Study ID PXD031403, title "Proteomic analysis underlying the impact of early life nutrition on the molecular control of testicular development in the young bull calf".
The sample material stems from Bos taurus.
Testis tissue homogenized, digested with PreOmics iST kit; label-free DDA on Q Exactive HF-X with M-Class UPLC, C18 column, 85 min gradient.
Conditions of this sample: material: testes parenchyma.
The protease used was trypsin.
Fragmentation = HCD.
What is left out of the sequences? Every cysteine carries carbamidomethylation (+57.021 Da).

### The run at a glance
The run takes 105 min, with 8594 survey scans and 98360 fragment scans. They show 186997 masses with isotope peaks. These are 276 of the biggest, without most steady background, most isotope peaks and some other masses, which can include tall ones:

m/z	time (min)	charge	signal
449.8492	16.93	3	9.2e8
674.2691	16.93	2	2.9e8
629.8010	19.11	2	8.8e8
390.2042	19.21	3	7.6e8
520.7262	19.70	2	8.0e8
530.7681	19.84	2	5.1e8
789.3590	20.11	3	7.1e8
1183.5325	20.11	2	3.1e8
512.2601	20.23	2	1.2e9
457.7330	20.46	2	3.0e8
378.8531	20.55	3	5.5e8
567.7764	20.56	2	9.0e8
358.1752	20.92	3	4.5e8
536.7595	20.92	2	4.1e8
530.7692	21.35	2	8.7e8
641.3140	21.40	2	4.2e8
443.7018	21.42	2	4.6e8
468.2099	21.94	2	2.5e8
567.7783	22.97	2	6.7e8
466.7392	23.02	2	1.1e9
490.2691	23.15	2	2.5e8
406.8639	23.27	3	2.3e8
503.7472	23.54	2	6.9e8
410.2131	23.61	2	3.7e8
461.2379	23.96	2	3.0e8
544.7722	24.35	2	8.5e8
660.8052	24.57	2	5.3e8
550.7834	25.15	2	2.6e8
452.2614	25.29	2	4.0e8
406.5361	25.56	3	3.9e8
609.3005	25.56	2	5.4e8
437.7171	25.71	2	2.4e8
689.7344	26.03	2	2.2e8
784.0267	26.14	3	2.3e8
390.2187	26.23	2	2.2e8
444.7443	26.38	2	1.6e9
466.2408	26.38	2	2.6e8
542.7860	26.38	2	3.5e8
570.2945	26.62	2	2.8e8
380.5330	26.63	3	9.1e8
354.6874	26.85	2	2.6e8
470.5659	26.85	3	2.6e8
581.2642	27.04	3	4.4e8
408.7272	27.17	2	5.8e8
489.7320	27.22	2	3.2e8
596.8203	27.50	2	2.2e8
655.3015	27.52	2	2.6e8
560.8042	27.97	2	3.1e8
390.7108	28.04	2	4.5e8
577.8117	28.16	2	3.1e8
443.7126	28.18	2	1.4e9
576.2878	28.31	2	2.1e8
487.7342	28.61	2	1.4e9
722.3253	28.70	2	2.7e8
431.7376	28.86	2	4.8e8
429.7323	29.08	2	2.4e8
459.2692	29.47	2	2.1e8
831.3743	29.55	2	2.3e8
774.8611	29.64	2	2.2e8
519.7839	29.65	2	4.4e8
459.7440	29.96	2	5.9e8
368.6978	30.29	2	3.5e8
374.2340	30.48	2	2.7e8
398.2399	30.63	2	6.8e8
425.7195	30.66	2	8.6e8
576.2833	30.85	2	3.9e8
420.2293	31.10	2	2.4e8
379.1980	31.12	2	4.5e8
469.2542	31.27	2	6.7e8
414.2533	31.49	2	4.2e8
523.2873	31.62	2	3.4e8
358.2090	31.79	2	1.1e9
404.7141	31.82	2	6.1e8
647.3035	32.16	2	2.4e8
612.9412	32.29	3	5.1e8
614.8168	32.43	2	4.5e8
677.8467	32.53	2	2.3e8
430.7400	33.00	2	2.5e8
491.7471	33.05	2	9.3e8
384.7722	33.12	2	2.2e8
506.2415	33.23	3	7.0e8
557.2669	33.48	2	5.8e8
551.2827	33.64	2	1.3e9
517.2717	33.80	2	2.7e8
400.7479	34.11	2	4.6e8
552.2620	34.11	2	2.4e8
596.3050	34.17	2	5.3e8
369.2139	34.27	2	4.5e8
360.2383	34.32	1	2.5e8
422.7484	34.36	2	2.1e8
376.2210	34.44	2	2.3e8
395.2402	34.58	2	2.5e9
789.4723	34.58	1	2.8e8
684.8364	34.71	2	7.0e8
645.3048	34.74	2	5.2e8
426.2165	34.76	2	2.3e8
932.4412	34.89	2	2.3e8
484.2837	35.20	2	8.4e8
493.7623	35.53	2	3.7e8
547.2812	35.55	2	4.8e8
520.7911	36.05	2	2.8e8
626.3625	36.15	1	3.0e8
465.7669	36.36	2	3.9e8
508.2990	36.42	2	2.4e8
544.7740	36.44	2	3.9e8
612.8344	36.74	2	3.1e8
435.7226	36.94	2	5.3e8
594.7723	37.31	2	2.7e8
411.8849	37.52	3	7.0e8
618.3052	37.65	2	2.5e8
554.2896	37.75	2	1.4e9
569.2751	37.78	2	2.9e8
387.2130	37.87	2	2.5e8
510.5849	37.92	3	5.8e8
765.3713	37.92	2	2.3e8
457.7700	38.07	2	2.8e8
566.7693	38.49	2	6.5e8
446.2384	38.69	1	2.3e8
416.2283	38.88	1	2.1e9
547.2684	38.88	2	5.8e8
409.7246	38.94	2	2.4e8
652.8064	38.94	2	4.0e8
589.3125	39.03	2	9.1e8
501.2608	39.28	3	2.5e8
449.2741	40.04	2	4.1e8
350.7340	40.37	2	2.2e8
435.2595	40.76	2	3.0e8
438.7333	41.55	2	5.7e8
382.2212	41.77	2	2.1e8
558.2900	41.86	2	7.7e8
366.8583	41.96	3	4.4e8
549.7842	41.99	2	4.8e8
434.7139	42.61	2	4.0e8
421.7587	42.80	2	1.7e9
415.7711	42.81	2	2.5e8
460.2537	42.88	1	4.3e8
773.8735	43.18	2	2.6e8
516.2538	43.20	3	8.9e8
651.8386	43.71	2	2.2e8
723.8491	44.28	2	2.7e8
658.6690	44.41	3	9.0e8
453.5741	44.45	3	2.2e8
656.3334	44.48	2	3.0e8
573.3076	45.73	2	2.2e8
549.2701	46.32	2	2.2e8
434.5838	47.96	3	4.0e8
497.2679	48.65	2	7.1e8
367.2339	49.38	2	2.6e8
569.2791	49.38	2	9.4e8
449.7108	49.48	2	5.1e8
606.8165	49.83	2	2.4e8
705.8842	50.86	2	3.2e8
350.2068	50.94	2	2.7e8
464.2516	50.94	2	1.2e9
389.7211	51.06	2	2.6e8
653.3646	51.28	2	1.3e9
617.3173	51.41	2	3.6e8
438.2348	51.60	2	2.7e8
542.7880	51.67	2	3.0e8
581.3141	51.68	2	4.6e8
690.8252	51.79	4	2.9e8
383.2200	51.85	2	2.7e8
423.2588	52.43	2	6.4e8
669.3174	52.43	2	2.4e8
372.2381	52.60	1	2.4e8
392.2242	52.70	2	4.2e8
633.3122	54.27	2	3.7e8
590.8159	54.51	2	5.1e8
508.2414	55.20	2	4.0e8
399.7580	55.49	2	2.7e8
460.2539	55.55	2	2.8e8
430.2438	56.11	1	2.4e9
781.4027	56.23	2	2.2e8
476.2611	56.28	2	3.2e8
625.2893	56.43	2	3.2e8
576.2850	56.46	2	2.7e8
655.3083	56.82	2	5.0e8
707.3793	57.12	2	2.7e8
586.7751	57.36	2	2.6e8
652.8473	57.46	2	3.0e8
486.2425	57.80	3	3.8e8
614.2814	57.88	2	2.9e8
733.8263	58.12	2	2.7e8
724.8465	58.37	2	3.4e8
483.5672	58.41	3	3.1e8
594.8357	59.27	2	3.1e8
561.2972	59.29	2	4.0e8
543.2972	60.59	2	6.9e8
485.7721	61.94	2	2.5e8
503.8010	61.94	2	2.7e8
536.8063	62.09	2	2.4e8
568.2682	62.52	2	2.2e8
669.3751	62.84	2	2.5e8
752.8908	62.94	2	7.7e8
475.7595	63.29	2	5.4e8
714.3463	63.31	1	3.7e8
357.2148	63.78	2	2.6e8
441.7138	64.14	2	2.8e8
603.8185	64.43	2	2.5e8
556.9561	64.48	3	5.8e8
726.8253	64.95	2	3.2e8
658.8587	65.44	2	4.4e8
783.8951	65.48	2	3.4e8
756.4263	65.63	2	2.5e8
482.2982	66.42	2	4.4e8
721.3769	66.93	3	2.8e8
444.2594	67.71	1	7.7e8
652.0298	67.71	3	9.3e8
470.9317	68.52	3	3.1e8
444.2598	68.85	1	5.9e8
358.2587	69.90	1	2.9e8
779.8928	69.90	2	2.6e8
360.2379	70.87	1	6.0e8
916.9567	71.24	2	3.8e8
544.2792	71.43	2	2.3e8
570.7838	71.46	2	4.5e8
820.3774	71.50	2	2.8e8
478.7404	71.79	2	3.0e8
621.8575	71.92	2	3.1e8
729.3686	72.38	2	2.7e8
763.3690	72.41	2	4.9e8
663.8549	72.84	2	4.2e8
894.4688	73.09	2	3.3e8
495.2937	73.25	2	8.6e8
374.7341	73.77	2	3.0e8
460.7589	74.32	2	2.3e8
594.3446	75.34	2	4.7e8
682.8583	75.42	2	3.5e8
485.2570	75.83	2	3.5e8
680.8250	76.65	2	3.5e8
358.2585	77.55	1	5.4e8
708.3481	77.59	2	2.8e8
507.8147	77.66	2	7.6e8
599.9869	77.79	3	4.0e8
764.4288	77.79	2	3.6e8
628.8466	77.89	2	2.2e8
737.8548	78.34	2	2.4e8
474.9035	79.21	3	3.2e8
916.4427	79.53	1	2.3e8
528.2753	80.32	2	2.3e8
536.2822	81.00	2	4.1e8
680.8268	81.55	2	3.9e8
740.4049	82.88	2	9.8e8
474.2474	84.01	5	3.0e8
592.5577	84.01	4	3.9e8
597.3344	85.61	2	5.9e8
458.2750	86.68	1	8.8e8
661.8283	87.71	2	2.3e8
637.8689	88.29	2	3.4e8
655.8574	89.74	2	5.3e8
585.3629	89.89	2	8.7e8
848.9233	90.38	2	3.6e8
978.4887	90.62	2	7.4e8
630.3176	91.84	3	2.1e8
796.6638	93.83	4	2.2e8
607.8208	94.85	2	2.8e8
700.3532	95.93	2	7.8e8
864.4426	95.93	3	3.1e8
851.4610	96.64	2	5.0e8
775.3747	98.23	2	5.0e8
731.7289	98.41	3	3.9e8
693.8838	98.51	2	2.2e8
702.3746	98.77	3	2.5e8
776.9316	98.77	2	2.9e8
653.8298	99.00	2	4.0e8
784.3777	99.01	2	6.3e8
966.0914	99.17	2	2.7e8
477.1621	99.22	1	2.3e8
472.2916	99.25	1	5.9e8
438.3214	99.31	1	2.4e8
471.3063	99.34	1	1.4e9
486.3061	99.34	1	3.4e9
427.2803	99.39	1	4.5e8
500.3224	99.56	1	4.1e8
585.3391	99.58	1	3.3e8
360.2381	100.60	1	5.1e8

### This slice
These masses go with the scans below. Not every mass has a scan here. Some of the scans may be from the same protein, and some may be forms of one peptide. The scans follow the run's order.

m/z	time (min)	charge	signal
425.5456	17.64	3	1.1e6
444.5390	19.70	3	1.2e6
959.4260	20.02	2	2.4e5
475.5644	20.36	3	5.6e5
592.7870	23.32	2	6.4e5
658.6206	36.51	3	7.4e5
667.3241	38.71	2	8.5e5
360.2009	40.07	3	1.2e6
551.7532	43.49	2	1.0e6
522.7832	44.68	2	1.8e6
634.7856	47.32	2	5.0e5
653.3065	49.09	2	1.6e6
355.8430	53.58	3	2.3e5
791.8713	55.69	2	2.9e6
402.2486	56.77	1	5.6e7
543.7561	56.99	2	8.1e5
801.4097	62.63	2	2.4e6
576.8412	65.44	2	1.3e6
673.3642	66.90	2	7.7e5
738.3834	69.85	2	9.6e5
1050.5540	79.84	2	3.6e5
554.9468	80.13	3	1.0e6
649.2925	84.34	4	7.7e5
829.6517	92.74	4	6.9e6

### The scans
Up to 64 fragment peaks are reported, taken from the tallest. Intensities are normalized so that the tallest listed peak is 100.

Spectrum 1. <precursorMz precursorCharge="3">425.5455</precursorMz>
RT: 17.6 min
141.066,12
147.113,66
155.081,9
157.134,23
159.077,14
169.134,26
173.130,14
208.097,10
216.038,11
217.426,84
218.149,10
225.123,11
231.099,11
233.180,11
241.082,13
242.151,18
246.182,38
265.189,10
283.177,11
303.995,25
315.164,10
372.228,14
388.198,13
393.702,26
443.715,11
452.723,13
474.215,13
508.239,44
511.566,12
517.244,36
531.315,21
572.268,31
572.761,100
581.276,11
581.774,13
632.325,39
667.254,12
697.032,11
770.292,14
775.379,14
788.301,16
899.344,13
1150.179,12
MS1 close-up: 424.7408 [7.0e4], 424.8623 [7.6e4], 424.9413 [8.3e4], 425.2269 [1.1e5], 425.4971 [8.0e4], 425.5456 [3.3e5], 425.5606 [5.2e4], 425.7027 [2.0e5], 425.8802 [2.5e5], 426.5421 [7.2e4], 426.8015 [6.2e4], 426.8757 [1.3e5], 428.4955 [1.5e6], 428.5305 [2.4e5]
Candidate peptides: {"LQEEEDREVK": "very high"}
Assignments:
147.113 y1
246.182 y2
388.198 y6^2
452.723 y7^2
517.244 y8^2
581.276 y9^2
242.151 b2
315.164 y5-17^2
443.715 y7-18^2
508.239 y8-18^2
572.268 y9-18^2
572.761 y9-17^2
225.123 b2-17
581.774 y9^2+i

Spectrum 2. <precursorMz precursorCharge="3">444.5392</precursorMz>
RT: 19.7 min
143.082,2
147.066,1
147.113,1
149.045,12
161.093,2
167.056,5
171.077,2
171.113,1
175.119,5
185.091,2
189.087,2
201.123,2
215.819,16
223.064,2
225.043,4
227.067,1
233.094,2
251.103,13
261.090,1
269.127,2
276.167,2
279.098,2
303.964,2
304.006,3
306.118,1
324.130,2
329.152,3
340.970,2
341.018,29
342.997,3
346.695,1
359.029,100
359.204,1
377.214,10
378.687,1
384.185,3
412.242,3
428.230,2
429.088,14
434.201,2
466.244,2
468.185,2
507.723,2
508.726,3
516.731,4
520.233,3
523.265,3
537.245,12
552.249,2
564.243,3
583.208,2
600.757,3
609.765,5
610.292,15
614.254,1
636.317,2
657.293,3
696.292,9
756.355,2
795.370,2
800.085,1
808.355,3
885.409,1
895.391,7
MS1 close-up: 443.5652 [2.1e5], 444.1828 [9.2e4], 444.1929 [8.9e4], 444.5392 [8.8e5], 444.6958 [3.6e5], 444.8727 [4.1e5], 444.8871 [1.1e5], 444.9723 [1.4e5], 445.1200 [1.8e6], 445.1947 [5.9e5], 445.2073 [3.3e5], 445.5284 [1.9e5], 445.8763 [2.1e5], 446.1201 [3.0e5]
Candidate peptides: {"IDAHSGDVCTTR": "very high"}
Assignments:
175.119 y1
276.167 y2
377.214 y3
537.245 y4
269.127 y4^2
636.317 y5
808.355 y7
895.391 y8
516.731 y9^2
552.249 y10^2
609.765 y11^2
696.292 b7
795.370 b8
359.204 y3-18
507.723 y9-18^2
600.757 y11-18^2
201.123 a2
324.130 internal DAH

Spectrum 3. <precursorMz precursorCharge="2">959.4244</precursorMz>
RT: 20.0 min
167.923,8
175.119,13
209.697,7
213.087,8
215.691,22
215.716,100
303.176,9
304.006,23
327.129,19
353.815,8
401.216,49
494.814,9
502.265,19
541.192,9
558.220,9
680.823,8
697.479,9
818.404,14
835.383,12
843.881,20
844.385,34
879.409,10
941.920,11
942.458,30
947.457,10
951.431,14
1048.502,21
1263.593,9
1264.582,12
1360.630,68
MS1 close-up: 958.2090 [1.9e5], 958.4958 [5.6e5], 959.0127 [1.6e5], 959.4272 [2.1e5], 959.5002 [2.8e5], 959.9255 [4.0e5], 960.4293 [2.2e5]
Candidate peptides: {"GSSPDNPNTTESQTTPER": "very high"}
Assignments:
175.119 y1
401.216 y3
502.265 y4
818.404 y7
947.457 y8
1048.502 y9
1263.593 y11
1360.630 y12
680.823 y12^2
843.881 y15^2
558.220 b6
835.383 y15-17^2
541.192 b6-17
213.087 internal PD
327.129 internal PDN
844.385 y15^2+i

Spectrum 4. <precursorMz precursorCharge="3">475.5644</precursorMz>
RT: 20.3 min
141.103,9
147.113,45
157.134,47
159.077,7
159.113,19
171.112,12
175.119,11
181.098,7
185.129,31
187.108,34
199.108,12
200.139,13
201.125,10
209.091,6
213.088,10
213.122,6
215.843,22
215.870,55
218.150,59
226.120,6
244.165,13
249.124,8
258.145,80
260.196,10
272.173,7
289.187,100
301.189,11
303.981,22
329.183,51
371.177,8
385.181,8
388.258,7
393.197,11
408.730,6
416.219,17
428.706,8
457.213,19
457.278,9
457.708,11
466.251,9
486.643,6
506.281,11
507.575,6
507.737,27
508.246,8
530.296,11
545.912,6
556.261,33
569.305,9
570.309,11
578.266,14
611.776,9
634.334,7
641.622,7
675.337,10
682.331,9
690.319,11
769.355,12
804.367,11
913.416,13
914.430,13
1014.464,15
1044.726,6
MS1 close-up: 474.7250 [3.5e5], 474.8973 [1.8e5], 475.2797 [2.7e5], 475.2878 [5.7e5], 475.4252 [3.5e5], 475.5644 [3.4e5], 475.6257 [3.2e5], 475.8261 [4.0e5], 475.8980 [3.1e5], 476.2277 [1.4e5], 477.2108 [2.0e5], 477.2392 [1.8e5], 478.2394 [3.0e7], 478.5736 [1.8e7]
Candidate peptides: {"ALEPTGSSSEHGPR": "very high"}
Assignments:
175.119 y1
272.173 y2
466.251 y4
682.331 y6
769.355 y7
385.181 y7^2
428.706 y8^2
913.416 y9
457.213 y9^2
1014.464 y10
507.737 y10^2
556.261 y11^2
371.177 y11^3
185.129 b2
578.266 y5-17
611.776 y12-18^2
157.134 a2

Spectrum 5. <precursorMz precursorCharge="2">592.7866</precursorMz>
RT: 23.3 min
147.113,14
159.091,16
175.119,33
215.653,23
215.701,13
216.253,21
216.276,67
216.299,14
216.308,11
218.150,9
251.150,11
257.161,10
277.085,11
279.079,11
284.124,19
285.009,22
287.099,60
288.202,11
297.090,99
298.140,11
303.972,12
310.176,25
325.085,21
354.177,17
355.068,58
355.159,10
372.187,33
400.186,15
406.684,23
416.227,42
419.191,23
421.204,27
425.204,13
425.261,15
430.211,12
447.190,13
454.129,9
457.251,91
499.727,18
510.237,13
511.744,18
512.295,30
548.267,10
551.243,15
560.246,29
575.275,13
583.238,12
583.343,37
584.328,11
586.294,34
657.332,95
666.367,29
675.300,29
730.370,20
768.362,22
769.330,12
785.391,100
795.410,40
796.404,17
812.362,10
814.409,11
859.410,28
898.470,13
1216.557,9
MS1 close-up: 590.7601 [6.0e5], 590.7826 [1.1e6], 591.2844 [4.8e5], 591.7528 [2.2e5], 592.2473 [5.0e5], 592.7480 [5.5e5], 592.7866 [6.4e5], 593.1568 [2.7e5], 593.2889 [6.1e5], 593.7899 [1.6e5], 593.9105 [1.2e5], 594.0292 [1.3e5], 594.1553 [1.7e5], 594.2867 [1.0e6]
Candidate peptides: {"DGGGLQAEPNAR": "very high"}
Assignments:
175.119 y1
457.251 y4
586.294 y5
657.332 y6
785.391 y7
898.470 y8
287.099 b4
400.186 b5
768.362 y7-17
372.187 a5
298.140 internal AEP

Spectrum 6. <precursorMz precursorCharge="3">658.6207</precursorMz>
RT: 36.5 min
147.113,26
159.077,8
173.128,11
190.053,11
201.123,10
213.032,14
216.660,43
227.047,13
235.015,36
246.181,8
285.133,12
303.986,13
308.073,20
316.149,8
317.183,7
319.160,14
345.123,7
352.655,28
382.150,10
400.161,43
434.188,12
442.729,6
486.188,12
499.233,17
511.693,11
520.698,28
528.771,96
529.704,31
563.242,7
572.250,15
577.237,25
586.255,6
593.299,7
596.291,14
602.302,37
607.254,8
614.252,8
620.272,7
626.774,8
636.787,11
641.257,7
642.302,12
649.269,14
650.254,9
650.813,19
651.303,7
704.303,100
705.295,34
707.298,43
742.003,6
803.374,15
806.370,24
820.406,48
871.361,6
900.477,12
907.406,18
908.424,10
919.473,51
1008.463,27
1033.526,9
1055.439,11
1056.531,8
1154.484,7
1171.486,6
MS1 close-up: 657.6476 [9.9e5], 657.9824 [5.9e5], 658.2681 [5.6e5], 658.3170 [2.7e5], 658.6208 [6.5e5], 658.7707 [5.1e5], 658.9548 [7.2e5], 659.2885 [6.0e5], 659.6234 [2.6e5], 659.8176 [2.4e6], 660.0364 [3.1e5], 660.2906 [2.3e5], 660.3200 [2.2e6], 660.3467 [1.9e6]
Candidate peptides: {"[Acetyl]-M[Oxidation]DYHHQTSLVPCGQDK": "high"}
Assignments:
147.113 y1
607.254 y5
704.303 y6
352.655 y6^2
803.374 y7
190.053 b1
486.188 b7^2
529.704 b8^2
1171.486 b9
520.698 b8-18^2
577.237 b9-18^2
626.774 b10-18^2
Further peaks fit a co-eluting peptide: CM[Oxidation]TTVSWDGDK, 2+, precursor 658.27. Ions: b2 308.073, y3 319.160, y4 434.188, y5 620.272, y6 707.298, y7 806.370, y9 1008.463

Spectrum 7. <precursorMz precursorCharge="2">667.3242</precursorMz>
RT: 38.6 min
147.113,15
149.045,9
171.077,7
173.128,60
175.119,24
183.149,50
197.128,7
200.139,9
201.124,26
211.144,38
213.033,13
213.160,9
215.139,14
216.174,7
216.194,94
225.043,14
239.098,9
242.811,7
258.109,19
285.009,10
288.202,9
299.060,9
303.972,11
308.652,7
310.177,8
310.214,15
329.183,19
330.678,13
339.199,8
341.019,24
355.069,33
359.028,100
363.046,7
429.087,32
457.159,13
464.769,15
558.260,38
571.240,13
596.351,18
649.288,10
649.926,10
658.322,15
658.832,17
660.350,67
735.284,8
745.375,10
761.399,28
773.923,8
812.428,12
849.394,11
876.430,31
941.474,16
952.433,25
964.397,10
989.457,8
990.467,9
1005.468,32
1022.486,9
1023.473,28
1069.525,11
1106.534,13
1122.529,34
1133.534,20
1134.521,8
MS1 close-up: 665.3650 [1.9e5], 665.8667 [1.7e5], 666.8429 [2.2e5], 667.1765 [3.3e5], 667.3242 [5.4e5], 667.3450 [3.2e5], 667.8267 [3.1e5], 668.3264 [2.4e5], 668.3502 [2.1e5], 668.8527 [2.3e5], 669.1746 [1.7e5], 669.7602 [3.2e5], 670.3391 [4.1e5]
Candidate peptides: {"SLQEDTPQLM[Oxidation]R": "very high"}
Assignments:
175.119 y1
660.350 y5
330.678 y5^2
761.399 y6
876.430 y7
1005.468 y8
1133.534 y9
201.124 b2
329.183 b3
596.351 y5-64
812.428 y7-64
941.474 y8-64
1069.525 y9-64
558.260 y9-18^2
173.128 a2
658.322 precursor-18^2

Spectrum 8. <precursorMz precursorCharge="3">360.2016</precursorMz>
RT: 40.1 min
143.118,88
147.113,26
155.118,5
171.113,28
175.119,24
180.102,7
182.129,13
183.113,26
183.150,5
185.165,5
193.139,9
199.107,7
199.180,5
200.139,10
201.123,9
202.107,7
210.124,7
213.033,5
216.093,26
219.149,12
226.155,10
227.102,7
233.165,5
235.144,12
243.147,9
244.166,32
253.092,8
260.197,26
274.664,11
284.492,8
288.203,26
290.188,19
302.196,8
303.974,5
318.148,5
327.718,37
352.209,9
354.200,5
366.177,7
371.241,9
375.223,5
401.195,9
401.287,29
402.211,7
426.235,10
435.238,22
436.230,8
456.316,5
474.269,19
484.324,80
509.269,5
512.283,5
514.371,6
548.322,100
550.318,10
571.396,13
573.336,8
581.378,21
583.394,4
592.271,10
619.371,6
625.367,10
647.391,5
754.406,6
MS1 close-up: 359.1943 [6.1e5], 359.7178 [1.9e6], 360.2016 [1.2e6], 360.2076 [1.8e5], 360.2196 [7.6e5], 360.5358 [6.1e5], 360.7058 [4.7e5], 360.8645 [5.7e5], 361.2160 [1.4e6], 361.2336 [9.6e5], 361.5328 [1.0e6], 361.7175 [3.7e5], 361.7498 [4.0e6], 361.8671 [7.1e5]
Candidate peptides: {"QVPELHDLK": "high"}
Assignments:
147.113 y1
260.197 y2
375.223 y3
512.283 y4
625.367 y5
754.406 y6
426.235 y7^2
284.492 y7^3
210.124 b2-18
401.195 b7-18^2
200.139 a2
354.200 precursor-18^3

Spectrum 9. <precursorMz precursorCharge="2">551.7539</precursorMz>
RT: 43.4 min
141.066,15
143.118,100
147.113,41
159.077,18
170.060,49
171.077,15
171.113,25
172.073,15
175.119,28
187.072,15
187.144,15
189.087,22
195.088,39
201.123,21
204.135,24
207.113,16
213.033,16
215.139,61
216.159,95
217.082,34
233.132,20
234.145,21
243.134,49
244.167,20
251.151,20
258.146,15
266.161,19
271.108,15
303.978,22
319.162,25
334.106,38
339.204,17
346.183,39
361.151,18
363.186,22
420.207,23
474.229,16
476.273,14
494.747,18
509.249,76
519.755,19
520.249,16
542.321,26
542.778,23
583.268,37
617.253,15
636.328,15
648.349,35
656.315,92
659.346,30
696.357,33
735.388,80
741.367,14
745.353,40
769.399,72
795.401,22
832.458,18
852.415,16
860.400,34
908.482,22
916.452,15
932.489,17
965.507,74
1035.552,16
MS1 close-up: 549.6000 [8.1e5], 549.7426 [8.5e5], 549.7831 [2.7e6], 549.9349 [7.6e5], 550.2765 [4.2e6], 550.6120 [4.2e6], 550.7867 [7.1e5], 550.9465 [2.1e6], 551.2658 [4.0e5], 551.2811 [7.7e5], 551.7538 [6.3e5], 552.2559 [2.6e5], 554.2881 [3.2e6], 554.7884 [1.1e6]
Candidate peptides: {"GEM[Oxidation]LFYGNR": "very high"}
Assignments:
175.119 y1
346.183 y3
509.249 y4
656.315 y5
769.399 y6
187.072 b2
334.106 b3
159.077 a2
519.755 precursor-64^2

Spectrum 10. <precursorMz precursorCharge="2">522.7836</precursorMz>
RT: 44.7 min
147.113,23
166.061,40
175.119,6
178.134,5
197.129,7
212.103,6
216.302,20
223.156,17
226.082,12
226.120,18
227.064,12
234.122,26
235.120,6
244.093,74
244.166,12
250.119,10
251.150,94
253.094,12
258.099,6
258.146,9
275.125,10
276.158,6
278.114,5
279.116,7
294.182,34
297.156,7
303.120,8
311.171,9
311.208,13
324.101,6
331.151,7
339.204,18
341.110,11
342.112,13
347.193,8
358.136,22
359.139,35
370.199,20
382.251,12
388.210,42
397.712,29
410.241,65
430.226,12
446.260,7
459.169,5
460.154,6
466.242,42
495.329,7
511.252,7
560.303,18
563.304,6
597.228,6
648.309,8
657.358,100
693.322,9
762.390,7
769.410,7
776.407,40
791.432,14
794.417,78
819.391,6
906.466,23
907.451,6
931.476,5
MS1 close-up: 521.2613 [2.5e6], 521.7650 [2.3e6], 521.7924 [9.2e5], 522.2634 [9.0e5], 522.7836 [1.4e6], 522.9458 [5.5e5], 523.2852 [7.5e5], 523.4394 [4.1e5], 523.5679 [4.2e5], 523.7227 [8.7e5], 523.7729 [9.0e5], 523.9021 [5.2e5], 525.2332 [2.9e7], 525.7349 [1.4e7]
Candidate peptides: {"IHSAEGRFK": "low"}
Assignments:
147.113 y1
294.182 y2
794.417 y7
397.712 y7^2
931.476 y8
466.242 y8^2
251.150 b2
776.407 y7-18
223.156 a2

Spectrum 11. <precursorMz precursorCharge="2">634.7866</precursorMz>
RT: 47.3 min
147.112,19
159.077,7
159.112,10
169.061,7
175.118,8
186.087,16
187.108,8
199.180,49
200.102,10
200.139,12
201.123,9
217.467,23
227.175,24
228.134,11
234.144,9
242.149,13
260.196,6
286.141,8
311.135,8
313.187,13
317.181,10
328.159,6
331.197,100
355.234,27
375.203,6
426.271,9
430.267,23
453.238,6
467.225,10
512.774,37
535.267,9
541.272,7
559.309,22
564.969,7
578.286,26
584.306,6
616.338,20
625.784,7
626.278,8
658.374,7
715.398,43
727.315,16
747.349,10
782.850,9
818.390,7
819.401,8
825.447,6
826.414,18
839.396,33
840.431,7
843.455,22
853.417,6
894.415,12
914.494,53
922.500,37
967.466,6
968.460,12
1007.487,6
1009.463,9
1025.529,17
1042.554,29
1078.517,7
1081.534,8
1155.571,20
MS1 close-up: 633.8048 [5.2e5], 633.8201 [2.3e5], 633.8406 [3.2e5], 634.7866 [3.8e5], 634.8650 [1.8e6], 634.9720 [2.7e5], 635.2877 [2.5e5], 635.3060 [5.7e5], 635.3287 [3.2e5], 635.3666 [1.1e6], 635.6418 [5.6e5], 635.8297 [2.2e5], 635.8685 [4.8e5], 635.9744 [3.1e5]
Candidate peptides: {"TGTDFDADALDK": "high"}
Assignments:
147.112 y1
747.349 y7
894.415 y8
1009.463 y9
159.077 b2
625.784 precursor-18^2
626.278 precursor-17^2
Further peaks fit a co-eluting peptide: LLQAQGVEVPSK, 2+, precursor 634.86. Ions: b2 227.175, y2 234.144, y3 331.197, b3 355.234, b4 426.271, y4 430.267, y5 559.309, y6 658.374, y7 715.398, y8 843.455, y9 914.494, y10 1042.554

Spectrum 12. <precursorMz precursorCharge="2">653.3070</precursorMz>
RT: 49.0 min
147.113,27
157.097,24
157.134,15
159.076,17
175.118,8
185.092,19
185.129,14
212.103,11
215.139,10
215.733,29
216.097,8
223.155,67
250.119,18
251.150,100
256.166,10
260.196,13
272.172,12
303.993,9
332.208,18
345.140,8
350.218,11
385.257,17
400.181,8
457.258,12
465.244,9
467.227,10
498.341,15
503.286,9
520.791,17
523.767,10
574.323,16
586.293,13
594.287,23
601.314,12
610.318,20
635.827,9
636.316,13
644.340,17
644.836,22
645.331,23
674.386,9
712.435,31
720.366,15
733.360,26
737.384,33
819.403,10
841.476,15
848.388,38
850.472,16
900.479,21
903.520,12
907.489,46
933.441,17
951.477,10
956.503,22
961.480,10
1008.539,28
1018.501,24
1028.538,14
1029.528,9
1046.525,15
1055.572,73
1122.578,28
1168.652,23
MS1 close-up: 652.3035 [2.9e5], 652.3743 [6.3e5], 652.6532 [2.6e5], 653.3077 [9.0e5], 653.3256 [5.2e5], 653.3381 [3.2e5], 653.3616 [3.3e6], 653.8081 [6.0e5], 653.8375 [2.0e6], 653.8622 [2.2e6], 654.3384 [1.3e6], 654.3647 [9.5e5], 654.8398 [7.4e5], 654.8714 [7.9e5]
Candidate peptides: {"SAEGLDFEANPR": "high"}
Assignments:
175.118 y1
272.172 y2
457.258 y4
586.293 y5
733.360 y6
848.388 y7
961.480 y8
1018.501 y9
159.076 b2
345.140 b4
Further peaks fit a co-eluting peptide: HLVDEPQNLIK, 2+, precursor 653.36. Ions: y1 147.113, b2 251.150, y2 260.196, b3 350.218, b4 465.244, b5 594.287, y6 712.435, b7 819.403, y7 841.476, b8 933.441, y8 956.503, b9 1046.525, y9 1055.572, y10 1168.652

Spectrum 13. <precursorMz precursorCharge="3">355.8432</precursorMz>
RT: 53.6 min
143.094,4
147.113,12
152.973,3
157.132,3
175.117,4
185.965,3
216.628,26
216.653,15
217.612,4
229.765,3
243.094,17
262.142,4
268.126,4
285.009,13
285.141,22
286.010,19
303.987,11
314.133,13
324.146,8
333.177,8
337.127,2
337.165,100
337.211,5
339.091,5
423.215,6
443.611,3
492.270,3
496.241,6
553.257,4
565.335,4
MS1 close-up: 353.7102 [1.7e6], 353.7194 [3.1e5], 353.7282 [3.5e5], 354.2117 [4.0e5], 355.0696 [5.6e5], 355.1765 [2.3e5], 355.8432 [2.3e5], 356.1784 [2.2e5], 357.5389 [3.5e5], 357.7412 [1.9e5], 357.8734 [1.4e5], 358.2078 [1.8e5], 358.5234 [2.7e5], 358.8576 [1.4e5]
Candidate peptides: {"WHVFYADK": "high"}
Assignments:
147.113 y1
262.142 y2
333.177 y3
496.241 y4
324.146 b2
423.215 b3

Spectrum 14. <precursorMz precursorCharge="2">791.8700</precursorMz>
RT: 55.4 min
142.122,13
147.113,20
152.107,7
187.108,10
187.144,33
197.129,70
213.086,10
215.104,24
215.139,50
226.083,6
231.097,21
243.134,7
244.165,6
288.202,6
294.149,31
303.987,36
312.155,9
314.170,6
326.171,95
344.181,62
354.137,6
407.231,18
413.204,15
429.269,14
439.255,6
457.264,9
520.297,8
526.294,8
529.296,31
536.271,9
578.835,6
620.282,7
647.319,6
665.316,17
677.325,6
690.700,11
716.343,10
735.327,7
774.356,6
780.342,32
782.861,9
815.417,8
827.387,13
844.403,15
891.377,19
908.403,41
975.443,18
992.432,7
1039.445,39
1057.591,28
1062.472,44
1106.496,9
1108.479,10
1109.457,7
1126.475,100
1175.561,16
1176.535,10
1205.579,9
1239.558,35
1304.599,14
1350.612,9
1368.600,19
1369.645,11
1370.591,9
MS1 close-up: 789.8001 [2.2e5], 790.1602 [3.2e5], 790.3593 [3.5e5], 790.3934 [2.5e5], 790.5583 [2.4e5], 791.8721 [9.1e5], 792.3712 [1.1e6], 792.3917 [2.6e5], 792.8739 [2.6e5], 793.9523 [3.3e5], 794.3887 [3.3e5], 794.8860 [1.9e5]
Candidate peptides: {"LTELSMQDEELM[Oxidation]K": "very high"}
Assignments:
147.113 y1
294.149 y2
407.231 y3
536.271 y4
665.316 y5
780.342 y6
908.403 y7
1039.445 y8
1126.475 y9
1239.558 y10
620.282 y10^2
1368.600 y11
735.327 y12^2
215.139 b2
344.181 b3
457.264 b4
716.343 y6-64
844.403 y7-64
891.377 y7-17
975.443 y8-64
1062.472 y9-64
1109.457 y9-17
1175.561 y10-64
1304.599 y11-64
197.129 b2-18
326.171 b3-18
439.255 b4-18
187.144 a2
429.269 a4
782.861 precursor-18^2
213.086 internal TE-18
231.097 internal TE
243.134 internal EL

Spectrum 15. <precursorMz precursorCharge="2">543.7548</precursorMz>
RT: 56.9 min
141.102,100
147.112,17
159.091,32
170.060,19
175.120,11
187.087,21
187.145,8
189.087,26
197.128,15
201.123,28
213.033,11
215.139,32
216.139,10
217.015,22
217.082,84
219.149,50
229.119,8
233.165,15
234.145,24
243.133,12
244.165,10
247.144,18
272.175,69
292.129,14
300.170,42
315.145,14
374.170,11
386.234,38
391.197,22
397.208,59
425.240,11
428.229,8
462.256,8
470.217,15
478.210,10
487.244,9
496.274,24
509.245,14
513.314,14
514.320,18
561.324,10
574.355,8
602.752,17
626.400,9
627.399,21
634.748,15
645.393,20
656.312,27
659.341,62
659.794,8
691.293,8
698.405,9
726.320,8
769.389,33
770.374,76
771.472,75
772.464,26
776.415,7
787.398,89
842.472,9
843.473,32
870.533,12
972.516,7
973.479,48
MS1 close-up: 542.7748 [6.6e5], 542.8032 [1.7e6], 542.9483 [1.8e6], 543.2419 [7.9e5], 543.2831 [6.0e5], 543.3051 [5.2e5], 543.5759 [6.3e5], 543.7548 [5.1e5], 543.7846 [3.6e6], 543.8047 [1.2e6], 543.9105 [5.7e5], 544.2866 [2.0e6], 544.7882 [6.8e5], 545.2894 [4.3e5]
Against scan 9, the neutral mass is about 16.00 Da lighter. The peaks in common include scan 9's y1, y4, y5 and y6.
Candidate peptides: {"GEMLFYGNR": "high"}
Assignments:
175.120 y1
509.245 y4
656.312 y5
769.389 y6
Further peaks fit a co-eluting peptide: IWQYVYSK, 2+, precursor 543.78. Ions: y1 147.112, y2 234.145, b2 300.170, y3 397.208, b3 428.229, y4 496.274, y5 659.341, y6 787.398, y7 973.479

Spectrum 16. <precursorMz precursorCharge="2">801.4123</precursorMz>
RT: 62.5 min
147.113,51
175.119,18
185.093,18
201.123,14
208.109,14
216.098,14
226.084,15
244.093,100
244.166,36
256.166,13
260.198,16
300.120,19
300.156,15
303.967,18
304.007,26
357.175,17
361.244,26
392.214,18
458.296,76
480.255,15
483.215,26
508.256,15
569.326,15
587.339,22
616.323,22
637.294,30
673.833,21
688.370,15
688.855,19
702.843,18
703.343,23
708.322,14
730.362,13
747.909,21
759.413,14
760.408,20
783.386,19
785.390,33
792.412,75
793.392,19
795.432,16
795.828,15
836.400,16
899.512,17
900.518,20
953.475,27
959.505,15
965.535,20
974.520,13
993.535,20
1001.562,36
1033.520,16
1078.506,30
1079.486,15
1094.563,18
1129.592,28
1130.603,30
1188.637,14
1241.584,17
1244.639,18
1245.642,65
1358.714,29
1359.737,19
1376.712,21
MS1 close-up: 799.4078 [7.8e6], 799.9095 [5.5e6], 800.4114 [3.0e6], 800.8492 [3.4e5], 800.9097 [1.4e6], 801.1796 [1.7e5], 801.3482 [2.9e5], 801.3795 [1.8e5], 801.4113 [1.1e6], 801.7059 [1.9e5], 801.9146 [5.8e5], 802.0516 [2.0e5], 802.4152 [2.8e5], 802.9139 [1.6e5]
Candidate peptides: {"AALDHEAQELYTLK": "very high"}
Assignments:
147.113 y1
260.198 y2
361.244 y3
965.535 y8
1094.563 y9
616.323 y10^2
673.833 y11^2
730.362 y12^2
256.166 b3
508.256 b5
637.294 b6
708.322 b7
836.400 b8
483.215 b9^2
1078.506 b10
1241.584 b11
480.255 a5
792.412 precursor-18^2
300.156 internal ALD

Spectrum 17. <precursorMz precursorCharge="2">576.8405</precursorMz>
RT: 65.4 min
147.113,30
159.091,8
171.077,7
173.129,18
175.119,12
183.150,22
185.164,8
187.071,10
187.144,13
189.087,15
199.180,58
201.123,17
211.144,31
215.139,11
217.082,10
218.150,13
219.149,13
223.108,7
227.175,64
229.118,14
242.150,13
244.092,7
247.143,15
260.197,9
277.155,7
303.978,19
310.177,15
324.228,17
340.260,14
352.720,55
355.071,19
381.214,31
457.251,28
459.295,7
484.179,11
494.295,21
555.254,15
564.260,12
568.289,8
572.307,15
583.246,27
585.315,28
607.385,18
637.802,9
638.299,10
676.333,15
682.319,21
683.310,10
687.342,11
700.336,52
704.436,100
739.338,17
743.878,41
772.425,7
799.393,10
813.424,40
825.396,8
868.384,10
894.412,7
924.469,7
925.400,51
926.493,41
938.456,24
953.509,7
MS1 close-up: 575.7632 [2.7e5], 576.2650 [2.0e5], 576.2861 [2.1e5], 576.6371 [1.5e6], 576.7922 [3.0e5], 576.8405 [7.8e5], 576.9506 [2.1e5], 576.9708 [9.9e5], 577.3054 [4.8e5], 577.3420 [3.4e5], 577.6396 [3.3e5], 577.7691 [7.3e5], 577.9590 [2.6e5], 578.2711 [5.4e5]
Candidate peptides: {"LLLLDQPANR": "very high"}
Assignments:
175.119 y1
457.251 y4
585.315 y5
700.336 y6
813.424 y7
227.175 b2
340.260 b3
568.289 y5-17
682.319 y6-18
683.310 y6-17
199.180 a2

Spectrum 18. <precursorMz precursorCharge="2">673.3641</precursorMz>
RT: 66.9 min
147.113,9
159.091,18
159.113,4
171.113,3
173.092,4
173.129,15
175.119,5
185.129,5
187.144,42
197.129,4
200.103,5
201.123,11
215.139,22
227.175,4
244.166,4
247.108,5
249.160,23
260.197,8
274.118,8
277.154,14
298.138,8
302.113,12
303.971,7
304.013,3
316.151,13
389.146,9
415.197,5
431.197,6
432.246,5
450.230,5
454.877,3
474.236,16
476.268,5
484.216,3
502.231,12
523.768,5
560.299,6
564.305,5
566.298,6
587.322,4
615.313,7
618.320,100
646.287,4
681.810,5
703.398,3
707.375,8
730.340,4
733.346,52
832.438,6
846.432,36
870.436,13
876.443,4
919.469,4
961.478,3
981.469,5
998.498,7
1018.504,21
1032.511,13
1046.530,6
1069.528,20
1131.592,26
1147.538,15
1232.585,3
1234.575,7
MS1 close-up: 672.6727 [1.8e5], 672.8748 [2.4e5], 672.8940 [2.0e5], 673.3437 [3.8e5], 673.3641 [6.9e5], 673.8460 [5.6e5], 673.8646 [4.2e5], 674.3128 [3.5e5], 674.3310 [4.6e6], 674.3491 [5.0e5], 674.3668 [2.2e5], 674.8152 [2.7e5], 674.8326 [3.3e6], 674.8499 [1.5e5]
Candidate peptides: {"TILGEENLDTLK": "very high"}
Assignments:
147.113 y1
260.197 y2
476.268 y4
703.398 y6
832.438 y7
961.478 y8
1018.504 y9
1131.592 y10
566.298 y10^2
215.139 b2
197.129 b2-18
187.144 a2
Further peaks fit a co-eluting peptide: LYAQYFQGDLK, 2+, precursor 673.34. Ions: b2 277.154, y4 432.246, y5 560.299, y6 707.375, y7 870.436, y8 998.498, y9 1069.528

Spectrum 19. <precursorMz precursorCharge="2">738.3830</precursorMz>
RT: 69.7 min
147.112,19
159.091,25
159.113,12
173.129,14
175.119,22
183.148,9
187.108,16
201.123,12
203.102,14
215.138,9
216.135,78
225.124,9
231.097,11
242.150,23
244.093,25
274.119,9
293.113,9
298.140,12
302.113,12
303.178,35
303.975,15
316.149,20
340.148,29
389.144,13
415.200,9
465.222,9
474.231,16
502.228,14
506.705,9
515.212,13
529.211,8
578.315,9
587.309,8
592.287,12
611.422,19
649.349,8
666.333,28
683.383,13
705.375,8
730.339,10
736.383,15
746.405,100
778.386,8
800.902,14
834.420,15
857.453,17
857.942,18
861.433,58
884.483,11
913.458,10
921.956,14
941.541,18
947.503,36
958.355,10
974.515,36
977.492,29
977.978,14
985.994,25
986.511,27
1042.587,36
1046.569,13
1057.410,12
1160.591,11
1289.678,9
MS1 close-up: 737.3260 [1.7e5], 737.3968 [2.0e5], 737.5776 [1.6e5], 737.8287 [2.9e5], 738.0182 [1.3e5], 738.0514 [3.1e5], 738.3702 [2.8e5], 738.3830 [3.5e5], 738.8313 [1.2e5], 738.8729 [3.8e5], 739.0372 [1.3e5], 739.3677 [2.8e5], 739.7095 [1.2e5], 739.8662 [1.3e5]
Candidate peptides: {"SVDQVLELSAEASK": "very high"}
Assignments:
147.112 y1
592.287 y6
705.375 y7
834.420 y8
947.503 y9
1046.569 y10
187.108 b2
216.135 y2-18
159.113 a2

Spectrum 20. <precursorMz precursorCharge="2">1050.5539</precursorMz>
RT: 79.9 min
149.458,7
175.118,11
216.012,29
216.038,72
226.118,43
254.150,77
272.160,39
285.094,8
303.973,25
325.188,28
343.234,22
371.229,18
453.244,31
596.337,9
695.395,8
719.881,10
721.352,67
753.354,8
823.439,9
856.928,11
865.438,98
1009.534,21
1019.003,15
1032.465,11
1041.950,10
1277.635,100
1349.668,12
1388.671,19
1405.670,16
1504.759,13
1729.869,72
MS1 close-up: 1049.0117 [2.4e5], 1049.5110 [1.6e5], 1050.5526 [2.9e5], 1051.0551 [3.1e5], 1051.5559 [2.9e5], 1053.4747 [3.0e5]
Candidate peptides: {"ASLVPQVQPSTSALPTNFDK": "high"}
Assignments:
721.352 y6
1277.635 y12
1405.670 y13
1504.759 y14
1729.869 y16
865.438 y16^2
272.160 b3
371.229 b4
596.337 b6
695.395 b7
1388.671 y13-17
856.928 y16-17^2
254.150 b3-18
343.234 a4
226.118 internal PQ
325.188 internal VPQ
453.244 internal PQVQ

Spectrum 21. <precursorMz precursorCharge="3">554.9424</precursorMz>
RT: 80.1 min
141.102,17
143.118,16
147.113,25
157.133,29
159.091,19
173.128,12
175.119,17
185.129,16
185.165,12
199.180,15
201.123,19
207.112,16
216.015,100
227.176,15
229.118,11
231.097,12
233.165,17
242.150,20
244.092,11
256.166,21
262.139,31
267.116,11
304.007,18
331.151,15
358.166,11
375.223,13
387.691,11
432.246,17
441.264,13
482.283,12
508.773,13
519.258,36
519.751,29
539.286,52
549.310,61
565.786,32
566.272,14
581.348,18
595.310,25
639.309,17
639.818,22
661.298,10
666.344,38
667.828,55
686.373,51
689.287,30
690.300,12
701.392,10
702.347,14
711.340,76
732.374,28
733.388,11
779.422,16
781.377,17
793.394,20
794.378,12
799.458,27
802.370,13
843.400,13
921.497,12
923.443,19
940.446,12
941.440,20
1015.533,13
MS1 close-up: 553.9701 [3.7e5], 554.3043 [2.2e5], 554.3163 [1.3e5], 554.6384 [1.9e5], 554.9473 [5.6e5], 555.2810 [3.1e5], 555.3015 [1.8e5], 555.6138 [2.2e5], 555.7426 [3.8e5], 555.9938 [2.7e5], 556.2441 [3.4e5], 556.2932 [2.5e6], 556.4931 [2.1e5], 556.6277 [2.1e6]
Candidate peptides: {"AGLSGFDSELHGFAVR": "high"}
Assignments:
175.119 y1
549.310 y5
686.373 y6
799.458 y7
1015.533 y9
565.786 y10^2
667.828 y12^2
711.340 y13^2
242.150 b3

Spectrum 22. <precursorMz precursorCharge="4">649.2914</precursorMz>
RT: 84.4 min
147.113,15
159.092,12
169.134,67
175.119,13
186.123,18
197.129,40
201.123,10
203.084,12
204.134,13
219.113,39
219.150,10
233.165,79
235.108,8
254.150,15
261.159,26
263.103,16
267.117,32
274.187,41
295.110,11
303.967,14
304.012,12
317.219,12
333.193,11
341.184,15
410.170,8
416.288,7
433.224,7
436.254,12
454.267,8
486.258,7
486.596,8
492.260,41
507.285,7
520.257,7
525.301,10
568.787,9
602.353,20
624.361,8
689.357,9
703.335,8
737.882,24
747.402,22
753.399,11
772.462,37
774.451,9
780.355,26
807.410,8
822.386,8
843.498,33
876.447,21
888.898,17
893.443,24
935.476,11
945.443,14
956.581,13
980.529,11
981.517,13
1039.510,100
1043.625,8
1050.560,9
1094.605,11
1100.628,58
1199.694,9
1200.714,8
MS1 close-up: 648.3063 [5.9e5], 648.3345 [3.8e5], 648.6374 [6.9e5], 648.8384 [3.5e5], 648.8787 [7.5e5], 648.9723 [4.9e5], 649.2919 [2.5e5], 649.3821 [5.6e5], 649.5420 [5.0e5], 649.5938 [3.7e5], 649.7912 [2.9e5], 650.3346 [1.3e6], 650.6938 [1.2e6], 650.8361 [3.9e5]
Candidate peptides: {"YMFDFLDEQADQHQIHDADVR picked at isotope +1": "moderate"}
Assignments:
175.119 y1
274.187 y2
888.898 y15^2
945.443 y16^2
295.110 b2
807.410 y7-18
935.476 y8-18
822.386 y14-18^2
267.117 a2

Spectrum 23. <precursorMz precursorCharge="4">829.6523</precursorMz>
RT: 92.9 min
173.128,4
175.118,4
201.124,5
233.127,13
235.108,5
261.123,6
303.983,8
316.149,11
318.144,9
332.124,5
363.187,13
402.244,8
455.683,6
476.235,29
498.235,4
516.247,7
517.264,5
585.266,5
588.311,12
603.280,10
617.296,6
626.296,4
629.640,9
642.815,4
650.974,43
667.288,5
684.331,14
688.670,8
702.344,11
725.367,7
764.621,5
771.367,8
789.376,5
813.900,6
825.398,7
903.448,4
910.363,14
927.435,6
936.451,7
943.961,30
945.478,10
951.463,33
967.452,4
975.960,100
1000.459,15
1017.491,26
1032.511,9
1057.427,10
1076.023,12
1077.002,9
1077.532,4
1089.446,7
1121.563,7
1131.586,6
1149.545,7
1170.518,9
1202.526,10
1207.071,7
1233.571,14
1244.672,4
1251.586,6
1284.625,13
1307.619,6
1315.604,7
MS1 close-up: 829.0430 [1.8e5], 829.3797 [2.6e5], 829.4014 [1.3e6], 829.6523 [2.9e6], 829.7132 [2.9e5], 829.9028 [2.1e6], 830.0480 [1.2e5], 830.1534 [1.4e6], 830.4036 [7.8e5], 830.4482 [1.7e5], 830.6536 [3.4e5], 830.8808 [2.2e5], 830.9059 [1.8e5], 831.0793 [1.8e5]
Candidate peptides: unknown

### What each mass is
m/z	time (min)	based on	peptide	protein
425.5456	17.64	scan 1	LQEEEDREVK	RASSF2
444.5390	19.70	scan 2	IDAHSGDVCTTR	DCHS1
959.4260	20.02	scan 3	GSSPDNPNTTESQTTPER	DNTTIP2
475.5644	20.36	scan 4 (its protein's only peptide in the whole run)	ALEPTGSSSEHGPR	TREX1 (rests on one peptide)
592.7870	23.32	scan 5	DGGGLQAEPNAR	DCHS1
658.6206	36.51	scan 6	[Acetyl]-M[Oxidation]DYHHQTSLVPCGQDK	RASSF2
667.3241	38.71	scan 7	SLQEDTPQLM[Oxidation]R	RASSF2
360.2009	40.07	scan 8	QVPELHDLK	CASP8
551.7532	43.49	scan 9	GEM[Oxidation]LFYGNR	QNG1
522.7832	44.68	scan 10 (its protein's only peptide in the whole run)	IHSAEGRFK (only a guess)	OR5W2B, if the peptide is right (rests on one peptide)
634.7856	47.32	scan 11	TGTDFDADALDK	CASP8
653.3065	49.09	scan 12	SAEGLDFEANPR	DCHS1
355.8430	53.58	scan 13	WHVFYADK	GPR180
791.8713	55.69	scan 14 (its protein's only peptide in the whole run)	LTELSMQDEELM[Oxidation]K	TIMM10 (rests on one peptide)
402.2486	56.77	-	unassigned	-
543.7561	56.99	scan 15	GEMLFYGNR	QNG1
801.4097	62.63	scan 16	AALDHEAQELYTLK	DCHS1
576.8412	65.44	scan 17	LLLLDQPANR	PLXNA1
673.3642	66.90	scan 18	TILGEENLDTLK	CASP8
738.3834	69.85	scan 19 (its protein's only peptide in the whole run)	SVDQVLELSAEASK	HAUS8 (rests on one peptide)
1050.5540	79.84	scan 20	ASLVPQVQPSTSALPTNFDK	ZNF830
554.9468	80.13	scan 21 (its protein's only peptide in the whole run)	AGLSGFDSELHGFAVR	DDB1- and CUL4-associated factor 12 beta-propeller domain-containing protein (A0AAA9SPQ5) (rests on one peptide)
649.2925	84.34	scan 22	YMFDFLDEQADQHQIHDADVR picked at isotope +1 (uncertain)	PLXNA1, if the peptide is right
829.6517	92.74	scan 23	unassigned	-

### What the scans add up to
- Scans 1, 6 and 7: 3 peptides of Ras association domain family member 2 (RASSF2, E1BCV3). These scans cover residues 1-16, 132-142 and 290-299 of its 326 residues.
- Scans 2, 5, 12 and 16: 4 peptides of Protocadherin-16 (DCHS1, A0AAA9S2A5). These scans cover residues 708-719, 841-852, 1135-1148 and 2205-2216 of its 3375 residues.
- Scans 8, 11 and 18: 3 peptides of Caspase-8 (CASP8, Q2LGB8). These scans cover residues 150-161, 256-264 and 267-278 of its 485 residues.